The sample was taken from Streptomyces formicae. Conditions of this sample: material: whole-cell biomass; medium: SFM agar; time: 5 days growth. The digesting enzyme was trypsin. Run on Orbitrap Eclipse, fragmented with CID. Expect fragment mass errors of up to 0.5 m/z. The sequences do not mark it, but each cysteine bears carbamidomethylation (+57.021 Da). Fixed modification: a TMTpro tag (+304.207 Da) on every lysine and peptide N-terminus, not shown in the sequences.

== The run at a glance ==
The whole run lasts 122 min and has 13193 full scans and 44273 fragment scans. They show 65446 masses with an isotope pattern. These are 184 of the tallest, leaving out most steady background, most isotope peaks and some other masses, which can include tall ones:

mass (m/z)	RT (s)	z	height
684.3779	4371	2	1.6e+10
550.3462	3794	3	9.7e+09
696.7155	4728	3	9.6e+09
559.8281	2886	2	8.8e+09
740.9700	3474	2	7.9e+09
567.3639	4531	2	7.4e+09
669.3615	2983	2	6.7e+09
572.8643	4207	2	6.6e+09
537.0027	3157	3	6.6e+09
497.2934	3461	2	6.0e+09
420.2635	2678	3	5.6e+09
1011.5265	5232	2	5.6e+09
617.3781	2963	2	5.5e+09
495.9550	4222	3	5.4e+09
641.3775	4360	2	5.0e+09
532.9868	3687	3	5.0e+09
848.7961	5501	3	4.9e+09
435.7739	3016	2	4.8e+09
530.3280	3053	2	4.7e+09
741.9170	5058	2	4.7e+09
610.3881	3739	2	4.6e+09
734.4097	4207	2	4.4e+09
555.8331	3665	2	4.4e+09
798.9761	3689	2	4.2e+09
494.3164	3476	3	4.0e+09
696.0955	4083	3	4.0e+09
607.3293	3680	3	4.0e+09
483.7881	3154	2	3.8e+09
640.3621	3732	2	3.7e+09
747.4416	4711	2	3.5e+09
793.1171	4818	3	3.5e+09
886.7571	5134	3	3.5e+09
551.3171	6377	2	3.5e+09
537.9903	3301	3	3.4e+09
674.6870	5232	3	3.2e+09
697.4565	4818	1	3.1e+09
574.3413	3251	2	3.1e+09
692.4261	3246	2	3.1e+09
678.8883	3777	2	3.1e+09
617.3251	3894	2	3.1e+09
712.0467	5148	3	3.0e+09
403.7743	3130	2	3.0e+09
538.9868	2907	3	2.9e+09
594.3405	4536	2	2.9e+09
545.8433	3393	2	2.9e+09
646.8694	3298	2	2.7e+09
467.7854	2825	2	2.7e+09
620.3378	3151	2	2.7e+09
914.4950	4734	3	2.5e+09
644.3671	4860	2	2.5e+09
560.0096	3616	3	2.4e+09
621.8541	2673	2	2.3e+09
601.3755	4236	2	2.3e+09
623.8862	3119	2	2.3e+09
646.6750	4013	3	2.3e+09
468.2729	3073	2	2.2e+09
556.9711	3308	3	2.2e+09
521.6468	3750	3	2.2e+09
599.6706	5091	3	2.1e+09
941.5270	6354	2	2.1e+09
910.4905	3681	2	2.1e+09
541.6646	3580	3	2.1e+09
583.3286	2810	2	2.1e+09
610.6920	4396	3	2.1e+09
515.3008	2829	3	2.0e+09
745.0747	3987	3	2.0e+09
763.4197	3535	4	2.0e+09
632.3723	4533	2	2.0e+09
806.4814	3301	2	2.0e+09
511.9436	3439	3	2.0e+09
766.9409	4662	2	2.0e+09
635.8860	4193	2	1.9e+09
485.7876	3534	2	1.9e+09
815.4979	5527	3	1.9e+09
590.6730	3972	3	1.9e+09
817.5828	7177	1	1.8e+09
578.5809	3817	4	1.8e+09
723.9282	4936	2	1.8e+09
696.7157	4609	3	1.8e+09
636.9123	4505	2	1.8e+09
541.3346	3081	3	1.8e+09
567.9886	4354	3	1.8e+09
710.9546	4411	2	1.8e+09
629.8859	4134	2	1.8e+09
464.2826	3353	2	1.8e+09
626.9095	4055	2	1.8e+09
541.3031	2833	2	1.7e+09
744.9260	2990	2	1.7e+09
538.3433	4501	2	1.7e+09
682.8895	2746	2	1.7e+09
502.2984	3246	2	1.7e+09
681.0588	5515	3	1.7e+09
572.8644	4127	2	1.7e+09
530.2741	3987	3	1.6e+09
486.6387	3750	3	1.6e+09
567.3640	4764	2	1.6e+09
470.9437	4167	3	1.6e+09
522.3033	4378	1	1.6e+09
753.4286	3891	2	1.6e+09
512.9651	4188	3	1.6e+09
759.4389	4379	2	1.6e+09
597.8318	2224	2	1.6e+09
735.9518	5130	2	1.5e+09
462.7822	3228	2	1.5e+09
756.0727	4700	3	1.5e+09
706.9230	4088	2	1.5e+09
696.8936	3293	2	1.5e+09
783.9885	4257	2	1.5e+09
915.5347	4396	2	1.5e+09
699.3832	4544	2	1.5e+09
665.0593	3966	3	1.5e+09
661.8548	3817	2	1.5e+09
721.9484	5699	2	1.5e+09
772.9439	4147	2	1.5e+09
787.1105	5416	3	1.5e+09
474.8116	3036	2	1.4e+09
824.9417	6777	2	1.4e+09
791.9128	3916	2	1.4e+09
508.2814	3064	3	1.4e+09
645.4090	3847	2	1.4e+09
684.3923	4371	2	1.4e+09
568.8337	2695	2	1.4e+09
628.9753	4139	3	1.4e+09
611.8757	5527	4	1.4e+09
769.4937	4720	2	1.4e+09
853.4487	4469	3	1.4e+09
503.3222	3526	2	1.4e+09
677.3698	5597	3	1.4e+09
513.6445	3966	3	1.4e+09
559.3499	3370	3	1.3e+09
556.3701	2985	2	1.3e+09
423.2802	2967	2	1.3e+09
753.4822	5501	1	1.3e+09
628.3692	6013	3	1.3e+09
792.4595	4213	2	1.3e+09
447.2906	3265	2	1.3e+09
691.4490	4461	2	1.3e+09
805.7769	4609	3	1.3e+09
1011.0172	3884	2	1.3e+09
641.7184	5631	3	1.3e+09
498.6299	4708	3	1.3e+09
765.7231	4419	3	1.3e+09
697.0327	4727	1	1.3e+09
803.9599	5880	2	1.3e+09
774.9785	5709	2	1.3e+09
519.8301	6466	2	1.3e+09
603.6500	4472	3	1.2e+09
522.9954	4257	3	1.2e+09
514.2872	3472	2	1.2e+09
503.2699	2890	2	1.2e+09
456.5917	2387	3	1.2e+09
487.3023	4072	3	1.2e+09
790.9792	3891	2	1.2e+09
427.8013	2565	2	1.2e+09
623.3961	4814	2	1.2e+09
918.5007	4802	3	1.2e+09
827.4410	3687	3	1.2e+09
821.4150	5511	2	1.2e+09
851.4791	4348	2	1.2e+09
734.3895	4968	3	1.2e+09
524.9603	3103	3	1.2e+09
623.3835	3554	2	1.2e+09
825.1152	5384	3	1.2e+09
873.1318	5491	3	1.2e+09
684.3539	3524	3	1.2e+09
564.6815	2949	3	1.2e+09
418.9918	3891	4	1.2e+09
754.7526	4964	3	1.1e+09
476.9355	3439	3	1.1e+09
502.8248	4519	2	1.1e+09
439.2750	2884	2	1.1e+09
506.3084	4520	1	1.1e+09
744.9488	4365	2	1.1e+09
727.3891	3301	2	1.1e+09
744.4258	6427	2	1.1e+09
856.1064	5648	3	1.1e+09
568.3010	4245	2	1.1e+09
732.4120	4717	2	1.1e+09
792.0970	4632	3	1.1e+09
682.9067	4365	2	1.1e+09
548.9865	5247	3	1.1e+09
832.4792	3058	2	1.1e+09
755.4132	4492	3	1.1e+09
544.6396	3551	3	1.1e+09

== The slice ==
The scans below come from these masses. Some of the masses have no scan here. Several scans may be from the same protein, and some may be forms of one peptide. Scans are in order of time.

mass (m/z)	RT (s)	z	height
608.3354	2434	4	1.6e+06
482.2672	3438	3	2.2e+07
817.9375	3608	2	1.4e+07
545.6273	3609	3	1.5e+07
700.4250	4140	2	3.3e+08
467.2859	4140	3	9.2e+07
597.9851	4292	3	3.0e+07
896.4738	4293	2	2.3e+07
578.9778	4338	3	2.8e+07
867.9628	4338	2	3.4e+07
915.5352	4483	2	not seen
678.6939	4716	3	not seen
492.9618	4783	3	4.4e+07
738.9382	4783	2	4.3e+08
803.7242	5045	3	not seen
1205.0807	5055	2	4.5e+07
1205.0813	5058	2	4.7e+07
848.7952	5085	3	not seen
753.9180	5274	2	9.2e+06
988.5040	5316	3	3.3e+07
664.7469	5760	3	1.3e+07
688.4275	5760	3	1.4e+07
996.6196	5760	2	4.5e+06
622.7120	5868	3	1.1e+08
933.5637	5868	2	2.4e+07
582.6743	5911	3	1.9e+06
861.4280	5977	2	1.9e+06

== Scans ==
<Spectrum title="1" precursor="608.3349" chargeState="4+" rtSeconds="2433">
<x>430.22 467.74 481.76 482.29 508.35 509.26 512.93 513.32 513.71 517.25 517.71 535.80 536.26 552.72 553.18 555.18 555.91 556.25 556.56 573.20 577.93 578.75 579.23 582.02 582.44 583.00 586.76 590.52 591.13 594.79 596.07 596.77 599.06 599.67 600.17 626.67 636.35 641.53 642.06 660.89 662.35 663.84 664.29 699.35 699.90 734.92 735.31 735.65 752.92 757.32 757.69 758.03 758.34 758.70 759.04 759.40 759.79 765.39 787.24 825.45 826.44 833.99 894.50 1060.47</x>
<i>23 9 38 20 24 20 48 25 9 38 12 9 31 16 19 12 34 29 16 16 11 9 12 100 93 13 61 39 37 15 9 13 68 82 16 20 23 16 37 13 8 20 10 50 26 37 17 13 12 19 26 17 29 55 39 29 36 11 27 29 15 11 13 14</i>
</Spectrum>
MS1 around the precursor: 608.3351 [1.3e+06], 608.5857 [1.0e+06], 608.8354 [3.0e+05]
Fragment annotation:
m/z 599.06: b(11)(3+)
m/z 699.35: y(7)(2+)
m/z 590.52: y(10)(3+)
m/z 481.76: b(6)(2+)
m/z 517.25: b(7)(2+)
m/z 734.92: y(8)(2+)
m/z 642.06: b(12)(3+)
m/z 536.26: y(9)(3+)
m/z 825.45: b(5)
m/z 508.35: y(2)
m/z 636.35: y(3)
m/z 552.72: b(8)(2+)
m/z 826.44: b(5)+i
m/z 894.50: y(5)
m/z 765.39: y(4)
m/z 662.35: b(4)
Matches:
1. ENGGYHAAKEEQGK [0.99]

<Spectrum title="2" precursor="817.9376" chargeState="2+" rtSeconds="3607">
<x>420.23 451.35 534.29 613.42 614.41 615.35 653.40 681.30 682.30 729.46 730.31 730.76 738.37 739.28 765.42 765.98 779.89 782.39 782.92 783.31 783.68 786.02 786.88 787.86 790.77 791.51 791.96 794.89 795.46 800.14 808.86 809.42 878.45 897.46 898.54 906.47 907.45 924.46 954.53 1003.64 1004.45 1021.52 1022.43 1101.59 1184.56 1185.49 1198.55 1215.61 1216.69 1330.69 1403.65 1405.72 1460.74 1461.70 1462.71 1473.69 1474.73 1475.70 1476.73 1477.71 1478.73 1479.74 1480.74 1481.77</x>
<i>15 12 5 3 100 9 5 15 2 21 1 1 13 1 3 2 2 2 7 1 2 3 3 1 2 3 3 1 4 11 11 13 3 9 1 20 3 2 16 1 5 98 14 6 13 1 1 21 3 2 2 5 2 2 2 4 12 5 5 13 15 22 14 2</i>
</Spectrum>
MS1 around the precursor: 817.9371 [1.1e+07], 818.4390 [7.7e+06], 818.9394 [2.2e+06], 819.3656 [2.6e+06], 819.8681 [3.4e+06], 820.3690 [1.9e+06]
Fragment annotation:
m/z 614.41: y(2)
m/z 1021.52: b(7)
m/z 1215.61: y(8)
m/z 729.46: y(3)
m/z 906.47: b(6)
m/z 954.53: y(6)
m/z 420.23: b(1)
m/z 681.30: b(3)
m/z 1022.43: b(7)+i
m/z 1184.56: b(8)
m/z 738.37: b(4)
m/z 451.35: y(1)
m/z 808.86: parent-H2O(2+)
m/z 897.46: y(5)
m/z 615.35: y(2)+i
m/z 1101.59: y(7)
m/z 653.40: a(3)
m/z 534.29: b(2)
m/z 1004.45: b(7)-NH3
m/z 1216.69: y(8)+i
m/z 878.45: a(6)
m/z 907.45: b(6)+i
m/z 782.39: y(4)-H2O
m/z 682.30: b(3)+i
m/z 1185.49: b(8)+i
m/z 739.28: b(4)+i
m/z 898.54: y(5)+i
m/z 730.31: y(3)+i
Matches:
1. DNFGPAN[Deamidated]YK [0.99]

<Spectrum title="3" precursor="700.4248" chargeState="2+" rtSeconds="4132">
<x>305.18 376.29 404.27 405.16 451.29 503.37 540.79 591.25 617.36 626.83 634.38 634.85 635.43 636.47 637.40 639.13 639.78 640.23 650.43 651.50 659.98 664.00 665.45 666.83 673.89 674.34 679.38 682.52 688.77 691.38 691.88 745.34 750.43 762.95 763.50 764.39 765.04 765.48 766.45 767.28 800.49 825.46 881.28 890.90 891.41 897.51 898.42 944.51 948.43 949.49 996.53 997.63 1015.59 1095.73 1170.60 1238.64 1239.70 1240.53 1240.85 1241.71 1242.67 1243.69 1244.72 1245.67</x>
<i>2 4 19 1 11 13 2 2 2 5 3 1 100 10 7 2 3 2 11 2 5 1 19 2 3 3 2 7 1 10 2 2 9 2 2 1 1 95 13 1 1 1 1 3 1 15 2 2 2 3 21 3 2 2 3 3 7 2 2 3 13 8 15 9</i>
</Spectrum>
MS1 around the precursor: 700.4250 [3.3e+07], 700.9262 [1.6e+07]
Fragment annotation:
m/z 635.43: y(3)
m/z 765.48: b(4)
m/z 996.53: y(6)
m/z 404.27: b(1)
m/z 897.51: y(5)
m/z 503.37: b(2)
m/z 766.45: b(4)+i
m/z 650.43: b(3)
m/z 451.29: y(1)
m/z 691.38: parent-H2O(2+)
m/z 636.47: y(3)+i
m/z 750.43: y(4)
m/z 376.29: a(1)
m/z 997.63: y(6)+i
m/z 949.49: b(6)
m/z 651.50: b(3)+i
m/z 898.42: y(5)+i
m/z 405.16: b(1)+i
Matches:
1. VVFDPSK [0.99]

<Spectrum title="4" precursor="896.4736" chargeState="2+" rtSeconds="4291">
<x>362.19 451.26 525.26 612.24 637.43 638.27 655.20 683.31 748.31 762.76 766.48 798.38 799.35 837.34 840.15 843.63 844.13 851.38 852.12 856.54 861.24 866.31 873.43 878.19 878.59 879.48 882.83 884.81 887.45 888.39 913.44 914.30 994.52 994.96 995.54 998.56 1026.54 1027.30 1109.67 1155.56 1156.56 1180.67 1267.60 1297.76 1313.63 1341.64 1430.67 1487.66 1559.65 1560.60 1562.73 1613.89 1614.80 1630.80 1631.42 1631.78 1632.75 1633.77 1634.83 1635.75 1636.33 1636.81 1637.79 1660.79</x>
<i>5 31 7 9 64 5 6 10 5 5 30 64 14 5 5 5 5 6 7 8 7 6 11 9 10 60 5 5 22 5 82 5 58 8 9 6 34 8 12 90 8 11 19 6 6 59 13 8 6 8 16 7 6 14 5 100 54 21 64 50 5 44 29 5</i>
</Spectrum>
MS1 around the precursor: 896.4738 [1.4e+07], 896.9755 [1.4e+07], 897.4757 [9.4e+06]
Fragment annotation:
m/z 1155.56: b(8)
m/z 913.44: b(6)
m/z 798.38: b(5)
m/z 637.43: y(2)
m/z 879.48: y(4)
m/z 1341.64: b(9)
m/z 994.52: y(5)
m/z 1026.54: b(7)
m/z 451.26: y(1)
m/z 766.48: y(3)
m/z 887.45: parent-H2O(2+)
m/z 1267.60: y(8)
m/z 799.35: b(5)+i
m/z 1430.67: y(9)
m/z 1109.67: y(6)
m/z 1180.67: y(7)
m/z 683.31: b(4)
m/z 612.24: b(3)
m/z 1156.56: b(8)+i
m/z 525.26: b(2)
m/z 998.56: a(7)
m/z 1313.63: a(9)
m/z 362.19: b(1)
m/z 638.27: y(2)+i
m/z 914.30: b(6)+i
Matches:
1. GYSADDIEWK [0.99]

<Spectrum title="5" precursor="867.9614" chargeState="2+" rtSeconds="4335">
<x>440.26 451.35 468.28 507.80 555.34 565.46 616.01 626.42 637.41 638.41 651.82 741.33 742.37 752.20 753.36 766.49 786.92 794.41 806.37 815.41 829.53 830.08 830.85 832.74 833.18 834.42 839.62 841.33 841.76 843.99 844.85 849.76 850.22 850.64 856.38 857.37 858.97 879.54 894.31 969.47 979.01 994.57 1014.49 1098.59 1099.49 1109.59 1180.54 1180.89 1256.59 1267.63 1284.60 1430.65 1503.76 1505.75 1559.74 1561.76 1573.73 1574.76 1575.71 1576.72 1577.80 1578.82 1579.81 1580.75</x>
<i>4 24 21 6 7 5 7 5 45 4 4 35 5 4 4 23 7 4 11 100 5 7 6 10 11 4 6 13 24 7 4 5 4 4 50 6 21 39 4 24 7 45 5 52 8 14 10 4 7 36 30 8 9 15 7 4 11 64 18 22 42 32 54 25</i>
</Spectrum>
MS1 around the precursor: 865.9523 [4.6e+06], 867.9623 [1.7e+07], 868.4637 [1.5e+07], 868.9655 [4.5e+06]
Against scan 4, the neutral mass is about 57.02 Da lighter. Recurring here: that scan's y(1), y(2), y(3), y(4), y(5), y(6), y(7) and y(8). Moved by the same mass: that scan's b(2) to 468.28 (b(1) here), b(3) to 555.34 (b(2) here), b(4) to 626.42 (b(3) here), b(5) to 741.33 (b(4) here), b(6) to 856.38 (b(5) here).
Fragment annotation:
m/z 1098.59: b(7)
m/z 856.38: b(5)
m/z 637.41: y(2)
m/z 994.57: y(5)
m/z 879.54: y(4)
m/z 1267.63: y(8)
m/z 741.33: b(4)
m/z 1284.60: b(8)
m/z 969.47: b(6)
m/z 451.35: y(1)
m/z 766.49: y(3)
m/z 468.28: b(1)
m/z 858.97: parent-H2O(2+)
m/z 1109.59: y(6)
m/z 1180.54: y(7)
m/z 1099.49: b(7)+i
m/z 1256.59: a(8)
m/z 555.34: b(2)
m/z 857.37: b(5)+i
m/z 626.42: b(3)
m/z 742.37: b(4)+i
m/z 638.41: y(2)+i
Matches:
1. YSADDIEWK [0.99]

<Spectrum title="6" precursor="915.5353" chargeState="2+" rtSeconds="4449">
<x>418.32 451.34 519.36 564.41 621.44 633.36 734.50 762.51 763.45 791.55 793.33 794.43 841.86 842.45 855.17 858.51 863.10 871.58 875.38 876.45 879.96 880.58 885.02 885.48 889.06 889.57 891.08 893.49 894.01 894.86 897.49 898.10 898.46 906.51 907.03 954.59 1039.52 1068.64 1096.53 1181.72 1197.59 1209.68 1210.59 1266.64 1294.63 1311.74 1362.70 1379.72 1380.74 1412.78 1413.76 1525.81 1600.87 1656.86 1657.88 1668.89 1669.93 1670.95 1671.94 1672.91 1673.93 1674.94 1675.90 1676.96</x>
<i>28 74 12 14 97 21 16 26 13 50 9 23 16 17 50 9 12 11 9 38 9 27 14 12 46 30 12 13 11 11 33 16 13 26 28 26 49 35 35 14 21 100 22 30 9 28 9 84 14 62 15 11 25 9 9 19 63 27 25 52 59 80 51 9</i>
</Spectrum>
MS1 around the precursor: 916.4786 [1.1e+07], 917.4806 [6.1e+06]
Fragment annotation:
m/z 1209.68: b(8)
m/z 621.44: y(3)
m/z 1379.72: b(10)
m/z 451.34: y(1)
m/z 1412.78: y(10)
m/z 791.55: y(5)
m/z 1039.52: b(6)
m/z 876.45: b(5)
m/z 1096.53: b(7)
m/z 1068.64: y(7)
m/z 1266.64: b(9)
m/z 1311.74: y(9)
m/z 418.32: b(1)
m/z 762.51: b(4)
m/z 954.59: y(6)
m/z 906.51: parent-H2O(2+)
m/z 1210.59: b(8)+i
m/z 633.36: b(3)
m/z 1197.59: y(8)
m/z 734.50: y(4)
m/z 1413.76: y(10)+i
m/z 1380.74: b(10)+i
m/z 564.41: y(2)
m/z 763.45: b(4)+i
m/z 519.36: b(2)
m/z 858.51: b(5)-H2O
m/z 1362.70: b(10)-NH3
Matches:
1. LTNENYGIGIK [0.99]

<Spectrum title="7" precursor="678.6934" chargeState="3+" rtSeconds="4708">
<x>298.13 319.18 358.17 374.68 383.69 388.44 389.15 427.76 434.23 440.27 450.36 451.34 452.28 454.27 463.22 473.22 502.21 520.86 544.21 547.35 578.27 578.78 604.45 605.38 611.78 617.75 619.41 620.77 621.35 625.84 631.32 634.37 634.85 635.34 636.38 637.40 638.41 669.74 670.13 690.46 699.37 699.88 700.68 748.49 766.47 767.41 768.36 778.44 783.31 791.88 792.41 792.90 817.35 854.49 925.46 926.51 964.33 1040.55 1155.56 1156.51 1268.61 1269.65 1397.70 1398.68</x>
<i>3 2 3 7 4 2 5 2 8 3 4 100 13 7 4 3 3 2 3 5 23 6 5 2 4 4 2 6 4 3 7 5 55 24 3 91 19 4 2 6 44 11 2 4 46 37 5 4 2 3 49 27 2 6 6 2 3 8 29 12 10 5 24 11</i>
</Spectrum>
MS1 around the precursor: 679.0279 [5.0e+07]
Compared with scan 4, this peptide measures about 242.13 Da heavier. Recurring here: scan 4's y(1), y(2) and y(3). Shifted by that mass: that scan's b(1) to 604.45 (b(3) here), b(3) to 854.49 (b(5) here), b(4) to 925.46 (b(6) here), b(5) to 1040.55 (b(7) here), b(6) to 1155.56 (b(8) here).
Fragment annotation:
m/z 451.34: y(1)
m/z 637.40: y(2)
m/z 792.41: b(11)(2+)
m/z 766.47: y(3)
m/z 699.37: b(10)(2+)
m/z 1155.56: b(8)
m/z 1397.70: b(10)
m/z 578.27: b(8)(2+)
m/z 638.41: y(2)+i
m/z 452.28: y(1)+i
m/z 1156.51: b(8)+i
m/z 1398.68: b(10)+i
m/z 1268.61: b(9)
m/z 1040.55: b(7)
m/z 434.23: b(1)
m/z 454.27: b(6)-H2O(2+)
m/z 925.46: b(6)
m/z 854.49: b(5)
m/z 634.37: y(8)(2+)
m/z 1269.65: b(9)+i
m/z 547.35: b(2)
m/z 604.45: b(3)
m/z 463.22: b(6)(2+)
m/z 383.69: y(3)(2+)
m/z 748.49: y(3)-H2O
m/z 440.27: y(4)(2+)
m/z 520.86: b(7)(2+)
m/z 619.41: y(2)-H2O
m/z 319.18: y(2)(2+)
m/z 926.51: b(6)+i
m/z 605.38: b(3)+i
Matches:
1. ELGYSADDIEWK [0.99]

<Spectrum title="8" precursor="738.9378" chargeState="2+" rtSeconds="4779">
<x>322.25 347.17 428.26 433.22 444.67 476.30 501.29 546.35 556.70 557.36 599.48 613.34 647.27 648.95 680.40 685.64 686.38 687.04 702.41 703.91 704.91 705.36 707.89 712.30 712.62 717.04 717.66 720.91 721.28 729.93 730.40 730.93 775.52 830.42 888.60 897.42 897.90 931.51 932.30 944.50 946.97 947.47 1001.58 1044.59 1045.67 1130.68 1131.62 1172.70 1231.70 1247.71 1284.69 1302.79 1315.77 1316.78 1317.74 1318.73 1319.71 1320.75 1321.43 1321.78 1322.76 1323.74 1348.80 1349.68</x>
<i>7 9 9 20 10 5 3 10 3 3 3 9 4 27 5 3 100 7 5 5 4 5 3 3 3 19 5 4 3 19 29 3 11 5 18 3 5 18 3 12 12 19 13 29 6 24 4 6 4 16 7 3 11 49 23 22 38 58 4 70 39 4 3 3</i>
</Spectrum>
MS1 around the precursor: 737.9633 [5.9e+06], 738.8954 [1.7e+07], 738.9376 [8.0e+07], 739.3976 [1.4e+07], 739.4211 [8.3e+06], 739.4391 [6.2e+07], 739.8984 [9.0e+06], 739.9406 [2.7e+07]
Fragment annotation:
m/z 1044.59: y(9)
m/z 1130.68: b(7)
m/z 433.22: b(1)
m/z 729.93: parent-H2O(2+)
m/z 888.60: b(5)
m/z 931.51: y(8)
m/z 1001.58: b(6)
m/z 775.52: b(4)
m/z 546.35: b(2)
m/z 347.17: y(3)
m/z 1284.69: b(9)-H2O
m/z 1045.67: y(9)+i
m/z 476.30: y(4)
m/z 702.41: y(6)
m/z 830.42: y(7)
m/z 647.27: b(3)
m/z 1231.70: b(8)
m/z 1131.62: b(7)+i
m/z 1302.79: b(9)
Matches:
1. QLTQLLETAR [0.99]

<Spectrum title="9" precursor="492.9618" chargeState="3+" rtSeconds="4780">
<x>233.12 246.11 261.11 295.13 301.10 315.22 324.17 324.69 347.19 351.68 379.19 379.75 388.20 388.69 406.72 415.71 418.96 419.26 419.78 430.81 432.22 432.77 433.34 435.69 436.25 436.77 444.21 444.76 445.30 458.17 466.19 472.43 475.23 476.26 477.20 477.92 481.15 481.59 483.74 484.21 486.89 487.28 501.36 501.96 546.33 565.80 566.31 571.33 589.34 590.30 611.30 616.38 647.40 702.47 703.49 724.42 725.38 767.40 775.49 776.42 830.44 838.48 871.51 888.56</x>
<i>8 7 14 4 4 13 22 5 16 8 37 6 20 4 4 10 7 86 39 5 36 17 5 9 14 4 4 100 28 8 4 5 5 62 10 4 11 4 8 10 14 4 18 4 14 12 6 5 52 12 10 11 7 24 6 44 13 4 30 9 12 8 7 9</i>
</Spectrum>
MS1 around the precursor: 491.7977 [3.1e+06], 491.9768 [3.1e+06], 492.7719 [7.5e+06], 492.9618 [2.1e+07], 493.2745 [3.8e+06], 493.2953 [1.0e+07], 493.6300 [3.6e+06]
The same neutral mass as scan 8, at another charge and at about the same time. The peaks in common include that scan's b(2), b(3), b(4), b(5), y(3), y(4), y(6) and y(7).
Fragment annotation:
m/z 444.76: b(5)(2+)
m/z 476.26: y(4)
m/z 589.34: y(5)
m/z 775.49: b(4)
m/z 702.47: y(6)
m/z 501.36: b(6)(2+)
m/z 347.19: y(3)
m/z 546.33: b(2)
m/z 830.44: y(7)
m/z 565.80: b(7)(2+)
m/z 590.30: y(5)+i
m/z 616.38: b(8)(2+)
m/z 477.20: y(4)+i
m/z 415.71: y(7)(2+)
m/z 888.56: b(5)
m/z 776.42: b(4)+i
m/z 351.68: y(6)(2+)
m/z 647.40: b(3)
m/z 871.51: b(5)-NH3
m/z 246.11: y(2)
m/z 703.49: y(6)+i
m/z 571.33: y(5)-H2O
m/z 466.19: y(8)(2+)
m/z 295.13: y(5)(2+)
Matches:
1. QLTQLLETAR [0.99]

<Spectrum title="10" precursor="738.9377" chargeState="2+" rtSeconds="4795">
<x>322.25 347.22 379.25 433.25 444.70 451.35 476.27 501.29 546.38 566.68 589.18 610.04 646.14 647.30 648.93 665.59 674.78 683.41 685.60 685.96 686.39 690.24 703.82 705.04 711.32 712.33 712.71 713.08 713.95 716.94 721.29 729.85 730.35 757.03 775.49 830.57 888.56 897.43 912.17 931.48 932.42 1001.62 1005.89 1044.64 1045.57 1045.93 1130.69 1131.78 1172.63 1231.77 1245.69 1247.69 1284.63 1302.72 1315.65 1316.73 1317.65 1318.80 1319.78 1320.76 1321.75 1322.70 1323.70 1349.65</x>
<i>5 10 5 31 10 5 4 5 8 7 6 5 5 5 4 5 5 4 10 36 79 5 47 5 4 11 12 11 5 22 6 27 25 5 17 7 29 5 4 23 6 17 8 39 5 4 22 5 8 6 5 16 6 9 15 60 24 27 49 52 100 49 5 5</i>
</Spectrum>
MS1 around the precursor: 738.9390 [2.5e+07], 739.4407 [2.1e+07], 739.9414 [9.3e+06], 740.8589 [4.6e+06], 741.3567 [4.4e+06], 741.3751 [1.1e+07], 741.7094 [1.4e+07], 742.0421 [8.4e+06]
Same precursor as scan 8 and at about the same time. Recurring here: scan 8's b(7), b(8), b(9), y(3), y(4), y(7), y(8) and y(9).
Fragment annotation:
m/z 1044.64: y(9)
m/z 433.25: b(1)
m/z 888.56: b(5)
m/z 729.85: parent-H2O(2+)
m/z 931.48: y(8)
m/z 1130.69: b(7)
m/z 1001.62: b(6)
m/z 775.49: b(4)
m/z 347.22: y(3)
m/z 1302.72: b(9)
m/z 546.38: b(2)
m/z 830.57: y(7)
m/z 932.42: y(8)+i
m/z 1231.77: b(8)
m/z 1131.78: b(7)+i
m/z 1045.57: y(9)+i
m/z 476.27: y(4)
Matches:
1. QLTQLLETAR [0.99]

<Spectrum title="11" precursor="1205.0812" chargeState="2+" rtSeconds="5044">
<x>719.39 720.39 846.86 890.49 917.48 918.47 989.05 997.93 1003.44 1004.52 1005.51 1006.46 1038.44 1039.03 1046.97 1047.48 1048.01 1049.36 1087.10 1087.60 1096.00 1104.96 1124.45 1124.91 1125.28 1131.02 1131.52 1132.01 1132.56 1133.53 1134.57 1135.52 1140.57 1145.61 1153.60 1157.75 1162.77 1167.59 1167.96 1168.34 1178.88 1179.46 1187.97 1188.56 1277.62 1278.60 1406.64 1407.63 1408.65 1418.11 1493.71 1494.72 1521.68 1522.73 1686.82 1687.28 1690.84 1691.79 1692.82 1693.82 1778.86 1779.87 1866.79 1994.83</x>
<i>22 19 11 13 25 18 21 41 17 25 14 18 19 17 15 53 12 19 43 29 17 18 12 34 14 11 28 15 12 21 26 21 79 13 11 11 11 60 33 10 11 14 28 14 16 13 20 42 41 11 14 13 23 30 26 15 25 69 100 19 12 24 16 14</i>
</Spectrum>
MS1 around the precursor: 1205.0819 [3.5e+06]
Fragment annotation:
m/z 1690.84: b(12)
m/z 1004.52: b(6)
m/z 917.48: b(5)
m/z 719.39: y(8)
m/z 1133.53: b(7)
m/z 1406.64: b(9)
m/z 918.47: b(5)+i
m/z 1003.44: y(11)
m/z 1005.51: b(6)+i
Matches:
1. QYGTYSECINGLSSGAVDAL [0.55]
2. something else [0.45]

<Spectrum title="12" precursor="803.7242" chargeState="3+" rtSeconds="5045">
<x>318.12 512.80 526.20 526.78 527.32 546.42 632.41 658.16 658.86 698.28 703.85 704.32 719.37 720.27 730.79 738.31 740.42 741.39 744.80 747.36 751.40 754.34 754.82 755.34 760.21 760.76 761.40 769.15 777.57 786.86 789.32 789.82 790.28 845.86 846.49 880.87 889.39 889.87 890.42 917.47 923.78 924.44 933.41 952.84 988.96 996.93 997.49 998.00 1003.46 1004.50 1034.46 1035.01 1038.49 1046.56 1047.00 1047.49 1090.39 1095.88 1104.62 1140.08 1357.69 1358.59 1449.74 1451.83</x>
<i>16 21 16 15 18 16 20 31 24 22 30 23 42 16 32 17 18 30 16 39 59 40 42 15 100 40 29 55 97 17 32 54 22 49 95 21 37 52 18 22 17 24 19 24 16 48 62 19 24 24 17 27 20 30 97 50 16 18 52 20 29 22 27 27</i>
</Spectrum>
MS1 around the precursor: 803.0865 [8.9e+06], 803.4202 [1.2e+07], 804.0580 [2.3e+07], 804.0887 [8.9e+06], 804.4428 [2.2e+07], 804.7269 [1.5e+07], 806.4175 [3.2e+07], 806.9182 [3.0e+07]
Fragment annotation:
m/z 789.82: b(11)(2+)
m/z 889.87: b(13)(2+)
m/z 845.86: b(12)(2+)
m/z 996.93: b(16)(2+)
m/z 719.37: y(8)
m/z 754.34: b(4)
m/z 760.76: b(10)(2+)
m/z 1046.56: b(17)(2+)
m/z 1003.46: y(11)
m/z 917.47: b(5)
m/z 632.41: y(7)
m/z 933.41: b(14)(2+)
m/z 527.32: y(6)-H2O
m/z 318.12: y(3)
m/z 720.27: y(8)+i
Matches:
1. QYGTYSECINGLSSGAVDAL [0.90]

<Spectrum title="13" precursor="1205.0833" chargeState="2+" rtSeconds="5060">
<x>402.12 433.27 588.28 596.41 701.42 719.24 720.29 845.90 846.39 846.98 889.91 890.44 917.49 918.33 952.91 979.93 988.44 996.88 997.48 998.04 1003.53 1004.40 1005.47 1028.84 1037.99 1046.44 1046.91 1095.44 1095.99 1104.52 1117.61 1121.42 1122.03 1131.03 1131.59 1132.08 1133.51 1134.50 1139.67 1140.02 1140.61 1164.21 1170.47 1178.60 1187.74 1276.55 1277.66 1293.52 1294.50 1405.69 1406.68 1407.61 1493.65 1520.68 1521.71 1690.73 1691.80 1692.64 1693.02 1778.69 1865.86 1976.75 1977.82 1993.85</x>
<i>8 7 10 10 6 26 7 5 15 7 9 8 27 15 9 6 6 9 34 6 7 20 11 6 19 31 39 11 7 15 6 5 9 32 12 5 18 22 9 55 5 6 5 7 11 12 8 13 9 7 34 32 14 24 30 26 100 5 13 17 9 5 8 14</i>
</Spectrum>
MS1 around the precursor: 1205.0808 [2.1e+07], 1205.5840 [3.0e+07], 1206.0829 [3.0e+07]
Same neutral mass as scan 12, at another charge and at about the same time. Recurring here: that scan's b(5), y(8) and y(11).
Fragment annotation:
m/z 1406.68: b(9)
m/z 1407.61: b(9)+i
m/z 917.49: b(5)
m/z 1690.73: b(12)
m/z 719.24: y(8)
m/z 1520.68: b(10)
m/z 1004.40: b(6)
m/z 1133.51: b(7)
m/z 918.33: b(5)+i
m/z 1293.52: b(8)
m/z 1276.55: y(13) or b(8)-NH3
m/z 1005.47: b(6)+i
m/z 596.41: b(2)
m/z 1294.50: b(8)+i
m/z 1977.82: y(19)+i
m/z 433.27: b(1)
m/z 720.29: y(8)+i
m/z 1405.69: y(14)
m/z 1003.53: y(11)
m/z 701.42: y(8)-H2O
m/z 1976.75: y(19)
Matches:
1. QYGTYSECINGLSSGAVDAL [0.90]

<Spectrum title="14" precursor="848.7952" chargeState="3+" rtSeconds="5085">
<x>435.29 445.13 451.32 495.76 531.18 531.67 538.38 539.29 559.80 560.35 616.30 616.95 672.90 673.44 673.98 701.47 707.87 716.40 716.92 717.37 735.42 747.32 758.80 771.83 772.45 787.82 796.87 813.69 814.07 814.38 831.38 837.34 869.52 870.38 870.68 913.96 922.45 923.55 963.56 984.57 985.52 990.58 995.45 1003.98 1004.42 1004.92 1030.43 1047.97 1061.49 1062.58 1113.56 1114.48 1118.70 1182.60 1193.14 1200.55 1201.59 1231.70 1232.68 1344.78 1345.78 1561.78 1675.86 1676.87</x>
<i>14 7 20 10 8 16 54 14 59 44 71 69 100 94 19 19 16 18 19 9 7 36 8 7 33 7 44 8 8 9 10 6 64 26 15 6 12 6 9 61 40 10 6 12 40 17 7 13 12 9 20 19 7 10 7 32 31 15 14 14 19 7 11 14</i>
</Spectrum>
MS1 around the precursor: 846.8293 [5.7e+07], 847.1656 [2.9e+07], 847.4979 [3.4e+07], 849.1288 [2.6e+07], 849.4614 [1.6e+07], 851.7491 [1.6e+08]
Fragment annotation:
m/z 672.90: b(11)(2+)
m/z 616.30: b(10)(2+)
m/z 869.52: y(5)
m/z 984.57: y(6)
m/z 559.80: b(9)(2+)
m/z 538.38: y(2)
m/z 985.52: y(6)+i
m/z 1004.42: b(17)(2+)
m/z 772.45: y(4)
m/z 1200.55: y(8)
m/z 870.38: y(5)+i
m/z 1113.56: y(7)
m/z 451.32: y(1)
m/z 701.47: y(3)
m/z 716.40: b(12)(2+)
m/z 707.87: b(12)-H2O(2+) or b(12)-NH3(2+)
m/z 1231.70: b(10)
m/z 539.29: y(2)+i
m/z 1344.78: b(11)
m/z 1676.87: b(14)+i
m/z 435.29: y(5)(2+)
m/z 1061.49: b(8)
m/z 922.45: b(16)(2+)
m/z 1675.86: b(14)
m/z 990.58: b(7)
m/z 1182.60: y(8)-H2O
m/z 495.76: b(7)(2+)
m/z 1062.58: b(8)+i
m/z 813.69: y(13)(2+)
m/z 1118.70: b(9)
m/z 771.83: b(13)-H2O(2+)
Matches:
1. ELATEAAAGLISEDPAYSK [0.99]

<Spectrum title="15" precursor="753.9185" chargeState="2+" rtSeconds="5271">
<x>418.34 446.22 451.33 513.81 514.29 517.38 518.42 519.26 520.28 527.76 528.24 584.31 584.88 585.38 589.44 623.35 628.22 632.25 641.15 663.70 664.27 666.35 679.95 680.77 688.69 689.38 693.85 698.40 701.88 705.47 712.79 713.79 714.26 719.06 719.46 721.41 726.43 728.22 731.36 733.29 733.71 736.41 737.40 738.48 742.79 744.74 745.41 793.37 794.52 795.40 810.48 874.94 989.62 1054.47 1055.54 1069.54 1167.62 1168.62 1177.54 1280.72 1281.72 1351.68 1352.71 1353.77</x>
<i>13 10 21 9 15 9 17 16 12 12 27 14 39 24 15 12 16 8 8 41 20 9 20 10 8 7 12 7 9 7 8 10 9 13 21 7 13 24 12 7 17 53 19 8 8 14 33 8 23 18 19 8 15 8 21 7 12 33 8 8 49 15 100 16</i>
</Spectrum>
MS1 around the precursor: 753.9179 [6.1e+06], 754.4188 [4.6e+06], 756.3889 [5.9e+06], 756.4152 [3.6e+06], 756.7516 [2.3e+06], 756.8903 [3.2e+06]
Fragment annotation:
m/z 794.52: b(5)
m/z 719.46: b(4)-H2O
m/z 1351.68: b(10)
m/z 1167.62: b(8)
m/z 666.35: b(3)
m/z 1054.47: b(7)
m/z 1280.72: b(9)
Matches:
1. VDFAGPYLLAH [0.90]

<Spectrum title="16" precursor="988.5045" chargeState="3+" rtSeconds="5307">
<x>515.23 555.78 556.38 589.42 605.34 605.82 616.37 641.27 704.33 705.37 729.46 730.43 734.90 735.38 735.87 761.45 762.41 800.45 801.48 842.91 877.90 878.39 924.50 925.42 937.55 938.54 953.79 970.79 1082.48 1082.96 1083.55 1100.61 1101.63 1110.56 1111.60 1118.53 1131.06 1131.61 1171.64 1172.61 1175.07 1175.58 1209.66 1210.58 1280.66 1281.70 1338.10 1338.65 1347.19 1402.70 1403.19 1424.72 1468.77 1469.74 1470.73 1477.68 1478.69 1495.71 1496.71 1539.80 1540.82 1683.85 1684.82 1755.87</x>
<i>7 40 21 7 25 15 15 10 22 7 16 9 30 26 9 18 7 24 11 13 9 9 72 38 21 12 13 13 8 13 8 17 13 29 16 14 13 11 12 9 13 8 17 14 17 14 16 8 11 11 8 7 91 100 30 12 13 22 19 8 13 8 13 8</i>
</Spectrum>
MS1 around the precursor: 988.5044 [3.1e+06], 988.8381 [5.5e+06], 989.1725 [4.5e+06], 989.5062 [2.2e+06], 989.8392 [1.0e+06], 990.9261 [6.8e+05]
Fragment annotation:
m/z 1469.74: y(14)+i
m/z 1468.77: y(14)
m/z 924.50: b(6)
m/z 555.78: b(7)(2+)
m/z 925.42: b(6)+i
m/z 734.90: y(14)(2+)
m/z 1110.56: b(7)
m/z 605.34: b(8)(2+)
m/z 800.45: y(8)
m/z 1495.71: b(12)
m/z 704.33: b(4)
m/z 937.55: y(9)
m/z 1496.71: b(12)+i
m/z 761.45: b(5)
m/z 1100.61: y(10)
m/z 1209.66: b(8)
m/z 1280.66: b(9)
m/z 1111.60: b(7)+i
m/z 729.46: y(7)
m/z 616.37: y(6)
m/z 1210.58: b(8)+i
m/z 1281.70: b(9)+i
m/z 1118.53: b(19)(2+)
m/z 1101.63: y(10)+i
m/z 1131.06: y(22)(2+)
m/z 842.91: y(17)(2+)
m/z 1175.07: b(20)(2+)
m/z 1478.69: b(12)-NH3
m/z 1082.96: b(18)(2+)
m/z 938.54: y(9)+i
m/z 1171.64: y(11)
m/z 1477.68: b(12)-H2O
m/z 801.48: y(8)+i
m/z 877.90: y(18)(2+)
m/z 730.43: y(7)+i
m/z 1172.61: y(11)+i
m/z 1083.55: y(10)-NH3
m/z 1683.85: y(17)
m/z 1539.80: y(15)
m/z 515.23: y(5)
m/z 705.37: b(4)+i
m/z 1424.72: b(11)
m/z 589.42: b(3)
m/z 762.41: b(5)+i
Matches:
1. NVADGYWVAGSAPEAAYHALTGSVPR [0.99]

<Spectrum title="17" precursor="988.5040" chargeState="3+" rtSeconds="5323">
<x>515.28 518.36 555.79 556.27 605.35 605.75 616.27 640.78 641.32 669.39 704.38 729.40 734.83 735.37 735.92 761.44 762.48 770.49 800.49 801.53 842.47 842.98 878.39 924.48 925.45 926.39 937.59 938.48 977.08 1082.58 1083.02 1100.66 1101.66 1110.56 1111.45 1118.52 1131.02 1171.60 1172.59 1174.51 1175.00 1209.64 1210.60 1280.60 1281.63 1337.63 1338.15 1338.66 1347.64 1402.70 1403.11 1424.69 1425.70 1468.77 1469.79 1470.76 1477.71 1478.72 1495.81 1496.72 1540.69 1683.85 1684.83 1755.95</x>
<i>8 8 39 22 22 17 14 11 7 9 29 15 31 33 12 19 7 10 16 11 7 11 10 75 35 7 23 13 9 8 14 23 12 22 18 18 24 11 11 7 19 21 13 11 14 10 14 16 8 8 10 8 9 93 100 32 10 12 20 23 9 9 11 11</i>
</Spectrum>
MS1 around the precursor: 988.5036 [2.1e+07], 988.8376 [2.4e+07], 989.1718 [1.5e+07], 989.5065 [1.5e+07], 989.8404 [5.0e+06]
The same precursor as scan 16 and at about the same time. Recurring here: that scan's y(10), y(11), y(14), y(14)(2+), y(17), y(17)(2+), y(18)(2+) and y(22)(2+).
Fragment annotation:
m/z 1469.79: y(14)+i
m/z 1468.77: y(14)
m/z 924.48: b(6)
m/z 555.79: b(7)(2+)
m/z 925.45: b(6)+i
m/z 734.83: y(14)(2+)
m/z 704.38: b(4)
m/z 1131.02: y(22)(2+)
m/z 937.59: y(9)
m/z 1100.66: y(10)
m/z 1110.56: b(7)
m/z 605.35: b(8)(2+)
m/z 1209.64: b(8)
m/z 1495.81: b(12)
m/z 1175.00: b(20)(2+)
m/z 761.44: b(5)
m/z 1111.45: b(7)+i
m/z 1118.52: b(19)(2+)
m/z 800.49: y(8)
m/z 729.40: y(7)
m/z 1338.15: b(24)-NH3(2+) or b(24)-H2O(2+)
m/z 616.27: y(6)
m/z 1083.02: b(18)(2+)
m/z 938.48: y(9)+i
m/z 1210.60: b(8)+i
m/z 1478.72: b(12)-NH3
m/z 1101.66: y(10)+i
m/z 1280.60: b(9)
m/z 1171.60: y(11)
m/z 801.53: y(8)+i
m/z 1684.83: y(17)+i
m/z 1477.71: b(12)-H2O
m/z 878.39: y(18)(2+)
m/z 1337.63: b(10)
m/z 770.49: y(15)(2+)
m/z 1683.85: y(17)
m/z 669.39: b(10)(2+)
m/z 1425.70: b(11)+i
m/z 1424.69: b(11)
m/z 518.36: b(2)
m/z 515.28: y(5)
m/z 842.47: y(17)(2+)
m/z 641.32: b(9)(2+)
m/z 762.48: b(5)+i
Matches:
1. NVADGYWVAGSAPEAAYHALTGSVPR [0.99]

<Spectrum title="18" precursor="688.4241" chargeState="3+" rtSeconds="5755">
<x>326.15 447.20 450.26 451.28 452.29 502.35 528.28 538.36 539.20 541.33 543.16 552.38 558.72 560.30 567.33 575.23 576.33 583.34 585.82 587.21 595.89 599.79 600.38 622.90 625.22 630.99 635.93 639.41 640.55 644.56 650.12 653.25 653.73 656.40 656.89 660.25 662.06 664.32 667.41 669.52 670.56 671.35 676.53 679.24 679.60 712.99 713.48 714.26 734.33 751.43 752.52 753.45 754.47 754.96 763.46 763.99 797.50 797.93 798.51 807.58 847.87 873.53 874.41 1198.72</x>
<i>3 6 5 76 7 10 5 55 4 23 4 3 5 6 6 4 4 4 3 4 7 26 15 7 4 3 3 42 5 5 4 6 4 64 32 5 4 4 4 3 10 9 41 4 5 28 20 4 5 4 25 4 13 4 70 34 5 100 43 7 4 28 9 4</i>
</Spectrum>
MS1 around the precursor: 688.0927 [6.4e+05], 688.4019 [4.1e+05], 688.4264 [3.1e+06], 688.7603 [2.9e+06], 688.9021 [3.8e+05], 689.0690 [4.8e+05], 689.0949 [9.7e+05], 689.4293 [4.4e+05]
Fragment annotation:
m/z 797.93: b(13)-H2O(2+)
m/z 451.28: y(1)
m/z 763.46: b(12)(2+)
m/z 656.40: b(10)(2+)
m/z 538.36: y(2)
m/z 639.41: y(3)
m/z 873.53: b(6)
m/z 712.99: b(11)(2+)
m/z 599.79: b(9)(2+)
m/z 752.52: y(4)
m/z 754.47: b(12)-H2O(2+)
m/z 874.41: b(6)+i
m/z 595.89: y(8)(2+)
m/z 452.29: y(1)+i
m/z 560.30: b(3)
m/z 640.55: y(3)+i
m/z 539.20: y(2)+i
m/z 1198.72: b(9)
m/z 753.45: y(4)+i
Matches:
1. AIAALEPDLILTSK [0.99]

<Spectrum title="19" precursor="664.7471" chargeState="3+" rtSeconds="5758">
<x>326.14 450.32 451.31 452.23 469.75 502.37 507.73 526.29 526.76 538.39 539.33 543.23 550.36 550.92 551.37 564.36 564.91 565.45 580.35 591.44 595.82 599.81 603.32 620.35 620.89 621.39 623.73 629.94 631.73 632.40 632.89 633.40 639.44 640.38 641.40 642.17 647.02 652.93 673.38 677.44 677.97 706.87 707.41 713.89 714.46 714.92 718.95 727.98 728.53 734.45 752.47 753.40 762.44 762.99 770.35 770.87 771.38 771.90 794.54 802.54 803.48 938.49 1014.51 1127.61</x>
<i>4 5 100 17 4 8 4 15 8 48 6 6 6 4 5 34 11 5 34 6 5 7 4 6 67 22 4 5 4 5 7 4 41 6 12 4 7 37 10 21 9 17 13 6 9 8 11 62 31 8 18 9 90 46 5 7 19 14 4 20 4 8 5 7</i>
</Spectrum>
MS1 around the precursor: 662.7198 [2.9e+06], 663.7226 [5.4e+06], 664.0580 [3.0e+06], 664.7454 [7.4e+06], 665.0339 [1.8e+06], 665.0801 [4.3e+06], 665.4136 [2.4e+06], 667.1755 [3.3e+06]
Relative to scan 18, the neutral mass is about 71.03 Da lighter. The two peak together, so the shorter may have broken off the longer in the ion source. The peaks in common include scan 18's y(1), y(2), y(3), y(4) and y(8)(2+). Shifted by that mass, divided by the ion's charge: scan 18's b(6) to 802.54 (b(5) here), b(9) to 1127.61 (b(8) here), b(9)(2+) to 564.36 (b(8)(2+) here), b(10)(2+) to 620.89 (b(9)(2+) here), b(11)(2+) to 677.44 (b(10)(2+) here).
Fragment annotation:
m/z 451.31: y(1)
m/z 762.44: b(12)-H2O(2+)
m/z 620.89: b(9)(2+)
m/z 727.98: b(11)(2+)
m/z 538.39: y(2)
m/z 639.44: y(3)
m/z 564.36: b(8)(2+)
m/z 677.44: b(10)(2+)
m/z 802.54: b(5)
m/z 771.38: b(12)(2+)
m/z 752.47: y(4)
m/z 452.23: y(1)+i
m/z 718.95: b(11)-H2O(2+)
m/z 673.38: b(4)
m/z 753.40: y(4)+i
m/z 734.45: y(4)-H2O
m/z 1127.61: b(8)
m/z 539.33: y(2)+i
m/z 640.38: y(3)+i
m/z 595.82: y(8)(2+)
m/z 450.32: b(6)(2+)
m/z 1014.51: b(7)
m/z 803.48: b(5)+i
Matches:
1. IAALEPDLILTSK [0.99]

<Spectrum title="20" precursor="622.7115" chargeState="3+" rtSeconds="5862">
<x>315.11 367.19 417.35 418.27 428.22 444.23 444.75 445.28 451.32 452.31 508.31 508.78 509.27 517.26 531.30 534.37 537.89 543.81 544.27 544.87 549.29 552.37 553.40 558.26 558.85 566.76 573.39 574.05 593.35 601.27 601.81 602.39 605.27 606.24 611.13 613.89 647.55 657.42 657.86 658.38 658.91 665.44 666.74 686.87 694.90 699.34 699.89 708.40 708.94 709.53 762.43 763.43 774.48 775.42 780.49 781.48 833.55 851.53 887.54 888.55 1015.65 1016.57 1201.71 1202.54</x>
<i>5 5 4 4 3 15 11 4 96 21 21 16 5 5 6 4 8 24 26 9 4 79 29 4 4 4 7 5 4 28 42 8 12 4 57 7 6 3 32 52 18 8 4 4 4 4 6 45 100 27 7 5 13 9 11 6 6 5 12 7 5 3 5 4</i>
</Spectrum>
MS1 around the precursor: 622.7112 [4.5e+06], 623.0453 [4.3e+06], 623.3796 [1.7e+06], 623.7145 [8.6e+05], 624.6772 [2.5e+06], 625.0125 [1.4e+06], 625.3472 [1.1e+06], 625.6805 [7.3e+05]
Fragment annotation:
m/z 451.32: y(1)
m/z 552.37: y(2)
m/z 611.13: y(8)(2+)
m/z 658.38: b(9)(2+)
m/z 708.40: b(10)(2+)
m/z 601.81: b(8)(2+)
m/z 553.40: y(2)+i
m/z 544.27: b(7)(2+)
m/z 452.31: y(1)+i
m/z 508.31: b(6)(2+)
m/z 444.23: b(5)(2+)
m/z 774.48: b(4)
m/z 887.54: b(5)
m/z 780.49: y(4)
m/z 537.89: y(7)-H2O(2+)
m/z 665.44: y(3)
m/z 762.43: y(4)-H2O
m/z 888.55: b(5)+i
m/z 833.55: y(5)-H2O
m/z 781.48: y(4)+i
m/z 531.30: b(2)
m/z 1201.71: b(8)
m/z 1015.65: b(6)
m/z 851.53: y(5)
m/z 1202.54: b(8)+i
m/z 534.37: y(2)-H2O
m/z 1016.57: b(6)+i
Matches:
1. ILDQLQADLTK [0.99]

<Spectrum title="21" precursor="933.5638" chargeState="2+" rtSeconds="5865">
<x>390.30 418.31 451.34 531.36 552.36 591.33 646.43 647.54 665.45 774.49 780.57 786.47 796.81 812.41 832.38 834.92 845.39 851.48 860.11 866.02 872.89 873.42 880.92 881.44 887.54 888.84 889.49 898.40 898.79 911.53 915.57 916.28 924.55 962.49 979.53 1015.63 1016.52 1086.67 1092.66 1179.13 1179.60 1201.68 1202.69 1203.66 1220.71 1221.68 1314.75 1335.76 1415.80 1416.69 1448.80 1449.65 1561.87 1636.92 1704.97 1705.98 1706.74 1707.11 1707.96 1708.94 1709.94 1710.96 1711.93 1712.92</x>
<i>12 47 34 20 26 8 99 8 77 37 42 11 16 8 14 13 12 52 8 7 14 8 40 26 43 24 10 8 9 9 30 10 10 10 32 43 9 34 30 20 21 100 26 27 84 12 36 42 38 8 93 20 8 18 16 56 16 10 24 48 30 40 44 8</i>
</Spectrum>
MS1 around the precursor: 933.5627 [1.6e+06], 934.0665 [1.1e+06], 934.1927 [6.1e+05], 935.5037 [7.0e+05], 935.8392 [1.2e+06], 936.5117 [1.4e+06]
Same neutral mass as scan 20, in a different charge state and at about the same time. Recurring here: scan 20's b(5), b(6), b(8), y(1), y(2), y(3), y(4) and y(5).
Fragment annotation:
m/z 1201.68: b(8)
m/z 646.43: b(3)
m/z 1448.80: y(10)
m/z 1220.71: y(8)
m/z 665.45: y(3)
m/z 851.48: y(5)
m/z 418.31: b(1)
m/z 887.54: b(5)
m/z 1015.63: b(6)
m/z 780.57: y(4)
m/z 1335.76: y(9)
m/z 1415.80: b(10)
m/z 774.49: b(4)
m/z 1314.75: b(9)
m/z 451.34: y(1)
m/z 1086.67: b(7)
m/z 979.53: y(6)
m/z 1092.66: y(7)
m/z 1203.66: y(8)-NH3
m/z 552.36: y(2)
m/z 531.36: b(2)
m/z 1449.65: y(10)+i
m/z 390.30: a(1)
m/z 1221.68: y(8)+i
m/z 962.49: y(6)-NH3
m/z 924.55: parent-H2O(2+)
m/z 1016.52: b(6)+i
m/z 1416.69: b(10)+i
m/z 647.54: b(3)+i
Matches:
1. ILDQLQADLTK [0.99]

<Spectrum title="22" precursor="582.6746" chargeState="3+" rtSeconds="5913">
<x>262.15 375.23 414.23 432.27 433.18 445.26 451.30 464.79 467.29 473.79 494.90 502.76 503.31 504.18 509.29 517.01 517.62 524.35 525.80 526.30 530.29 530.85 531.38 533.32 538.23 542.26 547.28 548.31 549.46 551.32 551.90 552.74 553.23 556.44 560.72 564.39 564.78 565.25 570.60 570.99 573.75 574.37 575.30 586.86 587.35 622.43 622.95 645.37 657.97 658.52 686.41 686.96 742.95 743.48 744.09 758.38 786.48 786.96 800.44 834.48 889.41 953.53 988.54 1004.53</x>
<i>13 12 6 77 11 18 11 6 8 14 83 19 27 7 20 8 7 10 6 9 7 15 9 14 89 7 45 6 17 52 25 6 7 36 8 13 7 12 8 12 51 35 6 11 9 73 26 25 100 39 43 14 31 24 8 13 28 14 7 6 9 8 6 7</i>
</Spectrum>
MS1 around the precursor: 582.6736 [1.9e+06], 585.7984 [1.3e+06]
Fragment annotation:
m/z 657.97: b(11)(2+)
m/z 494.90: b(7)(2+)
m/z 432.27: y(4)
m/z 622.43: b(10)(2+)
m/z 551.32: b(8)(2+)
m/z 686.41: b(12)(2+)
m/z 574.37: y(6)
m/z 742.95: b(13)(2+)
m/z 786.48: b(14)(2+)
m/z 503.31: y(5)
m/z 645.37: y(7)
m/z 758.38: y(8)
m/z 262.15: y(2)
m/z 375.23: y(3)
m/z 433.18: y(4)+i
m/z 586.86: b(9)(2+)
m/z 889.41: b(6)
m/z 504.18: y(5)+i
m/z 414.23: y(4)-H2O
m/z 575.30: y(6)+i
m/z 988.54: b(7)
Matches:
1. GELDAVVLAAAGLSR [0.90]

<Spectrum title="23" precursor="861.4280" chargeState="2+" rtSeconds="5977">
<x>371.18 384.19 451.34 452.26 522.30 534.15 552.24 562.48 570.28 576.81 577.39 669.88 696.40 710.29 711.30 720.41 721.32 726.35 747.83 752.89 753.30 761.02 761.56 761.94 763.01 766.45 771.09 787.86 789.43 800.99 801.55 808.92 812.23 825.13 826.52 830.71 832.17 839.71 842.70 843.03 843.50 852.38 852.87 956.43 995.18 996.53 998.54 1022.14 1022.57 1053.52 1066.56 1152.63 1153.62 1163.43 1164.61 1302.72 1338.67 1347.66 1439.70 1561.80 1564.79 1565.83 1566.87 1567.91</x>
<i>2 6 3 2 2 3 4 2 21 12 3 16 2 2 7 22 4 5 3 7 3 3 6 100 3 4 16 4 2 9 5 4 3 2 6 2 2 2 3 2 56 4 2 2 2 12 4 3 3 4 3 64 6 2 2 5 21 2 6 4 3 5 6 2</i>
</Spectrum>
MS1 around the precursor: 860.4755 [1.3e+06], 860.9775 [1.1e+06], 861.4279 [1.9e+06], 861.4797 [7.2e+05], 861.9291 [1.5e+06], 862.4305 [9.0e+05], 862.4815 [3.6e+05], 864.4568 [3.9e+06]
Fragment annotation:
m/z 1152.63: b(7)
m/z 570.28: y(4)
m/z 1338.67: b(8)
m/z 996.53: b(5)
m/z 1153.62: b(7)+i
m/z 1439.70: b(9)
m/z 384.19: y(3)
m/z 726.35: y(6)
m/z 766.45: b(3)
m/z 552.24: y(4)-H2O
m/z 1053.52: b(6)
m/z 1066.56: y(9)-H2O
m/z 452.26: b(1)
m/z 956.43: y(8)
Matches:
1. FWQTEGVWTTY [0.99]

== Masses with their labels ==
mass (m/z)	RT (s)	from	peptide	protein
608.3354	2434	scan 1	ENGGYHAAKEEQGK	greA
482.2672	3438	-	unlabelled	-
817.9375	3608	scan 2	DNFGPAN[Deamidated]YK	Glutamate-binding protein of ABC transporter system (A0A291QHD0)
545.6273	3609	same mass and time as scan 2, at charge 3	DNFGPAN[Deamidated]YK	Glutamate-binding protein of ABC transporter system (A0A291QHD0)
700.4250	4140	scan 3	VVFDPSK	msrA
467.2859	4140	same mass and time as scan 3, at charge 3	VVFDPSK	msrA
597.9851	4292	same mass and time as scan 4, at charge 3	GYSADDIEWK	Glutamate-binding protein of ABC transporter system (A0A291QHD0)
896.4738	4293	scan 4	GYSADDIEWK	Glutamate-binding protein of ABC transporter system (A0A291QHD0)
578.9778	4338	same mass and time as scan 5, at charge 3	YSADDIEWK	Glutamate-binding protein of ABC transporter system (A0A291QHD0)
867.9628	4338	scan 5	YSADDIEWK	Glutamate-binding protein of ABC transporter system (A0A291QHD0)
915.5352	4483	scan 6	LTNENYGIGIK	Glutamate-binding protein of ABC transporter system (A0A291QHD0)
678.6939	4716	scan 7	ELGYSADDIEWK	Glutamate-binding protein of ABC transporter system (A0A291QHD0)
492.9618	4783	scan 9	QLTQLLETAR	greA
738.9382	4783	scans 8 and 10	QLTQLLETAR	greA
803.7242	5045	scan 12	QYGTYSECINGLSSGAVDAL	Glutamate-binding protein of ABC transporter system (A0A291QHD0)
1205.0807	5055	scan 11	QYGTYSECINGLSSGAVDAL (uncertain)	Glutamate-binding protein of ABC transporter system (A0A291QHD0), if the peptide is right
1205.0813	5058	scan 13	QYGTYSECINGLSSGAVDAL	Glutamate-binding protein of ABC transporter system (A0A291QHD0)
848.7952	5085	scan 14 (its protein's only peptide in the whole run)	ELATEAAAGLISEDPAYSK	Ribonucleoside-diphosphate reductase (A0A291QF80) (rests on one peptide)
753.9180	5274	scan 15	VDFAGPYLLAH	Glutamate-binding protein of ABC transporter system (A0A291QHD0)
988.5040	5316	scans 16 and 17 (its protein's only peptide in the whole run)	NVADGYWVAGSAPEAAYHALTGSVPR	Uncharacterized protein (A0A291Q287) (rests on one peptide)
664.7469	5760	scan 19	IAALEPDLILTSK	Vitamin B12 ABC transporter, B12-binding component BtuF (A0A291QAK3)
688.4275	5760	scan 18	AIAALEPDLILTSK	Vitamin B12 ABC transporter, B12-binding component BtuF (A0A291QAK3)
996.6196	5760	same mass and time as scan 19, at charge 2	IAALEPDLILTSK	Vitamin B12 ABC transporter, B12-binding component BtuF (A0A291QAK3)
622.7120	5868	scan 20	ILDQLQADLTK	Vitamin B12 ABC transporter, B12-binding component BtuF (A0A291QAK3)
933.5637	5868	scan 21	ILDQLQADLTK	Vitamin B12 ABC transporter, B12-binding component BtuF (A0A291QAK3)
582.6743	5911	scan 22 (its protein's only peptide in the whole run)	GELDAVVLAAAGLSR	hemC (rests on one peptide)
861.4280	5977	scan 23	FWQTEGVWTTY	msrA

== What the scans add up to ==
- Scans 1, 8, 9 and 10: 2 peptides of Transcription elongation factor GreA (greA, A0A291QE87). These scans cover residues 49-62 and 69-78 of its 165 residues.
- Scans 2, 4, 5, 6, 7, 12, 13 and 15: 7 peptides of Glutamate-binding protein of ABC transporter system (KY5_5909c, A0A291QHD0). These scans cover residues 72-83, 116-126, 172-191, 218-228 and 257-265 of its 277 residues. Scan 11 may belong here too.
- Scans 3 and 23: 2 peptides of Peptide methionine sulfoxide reductase MsrA (msrA, A0A291QEF7). These scans cover residues 62-72 and 101-107 of its 235 residues.
- Scans 18, 19, 20 and 21: 3 peptides of Vitamin B12 ABC transporter, B12-binding component BtuF (KY5_3634, A0A291QAK3). These scans cover residues 118-131 and 315-325 of its 331 residues.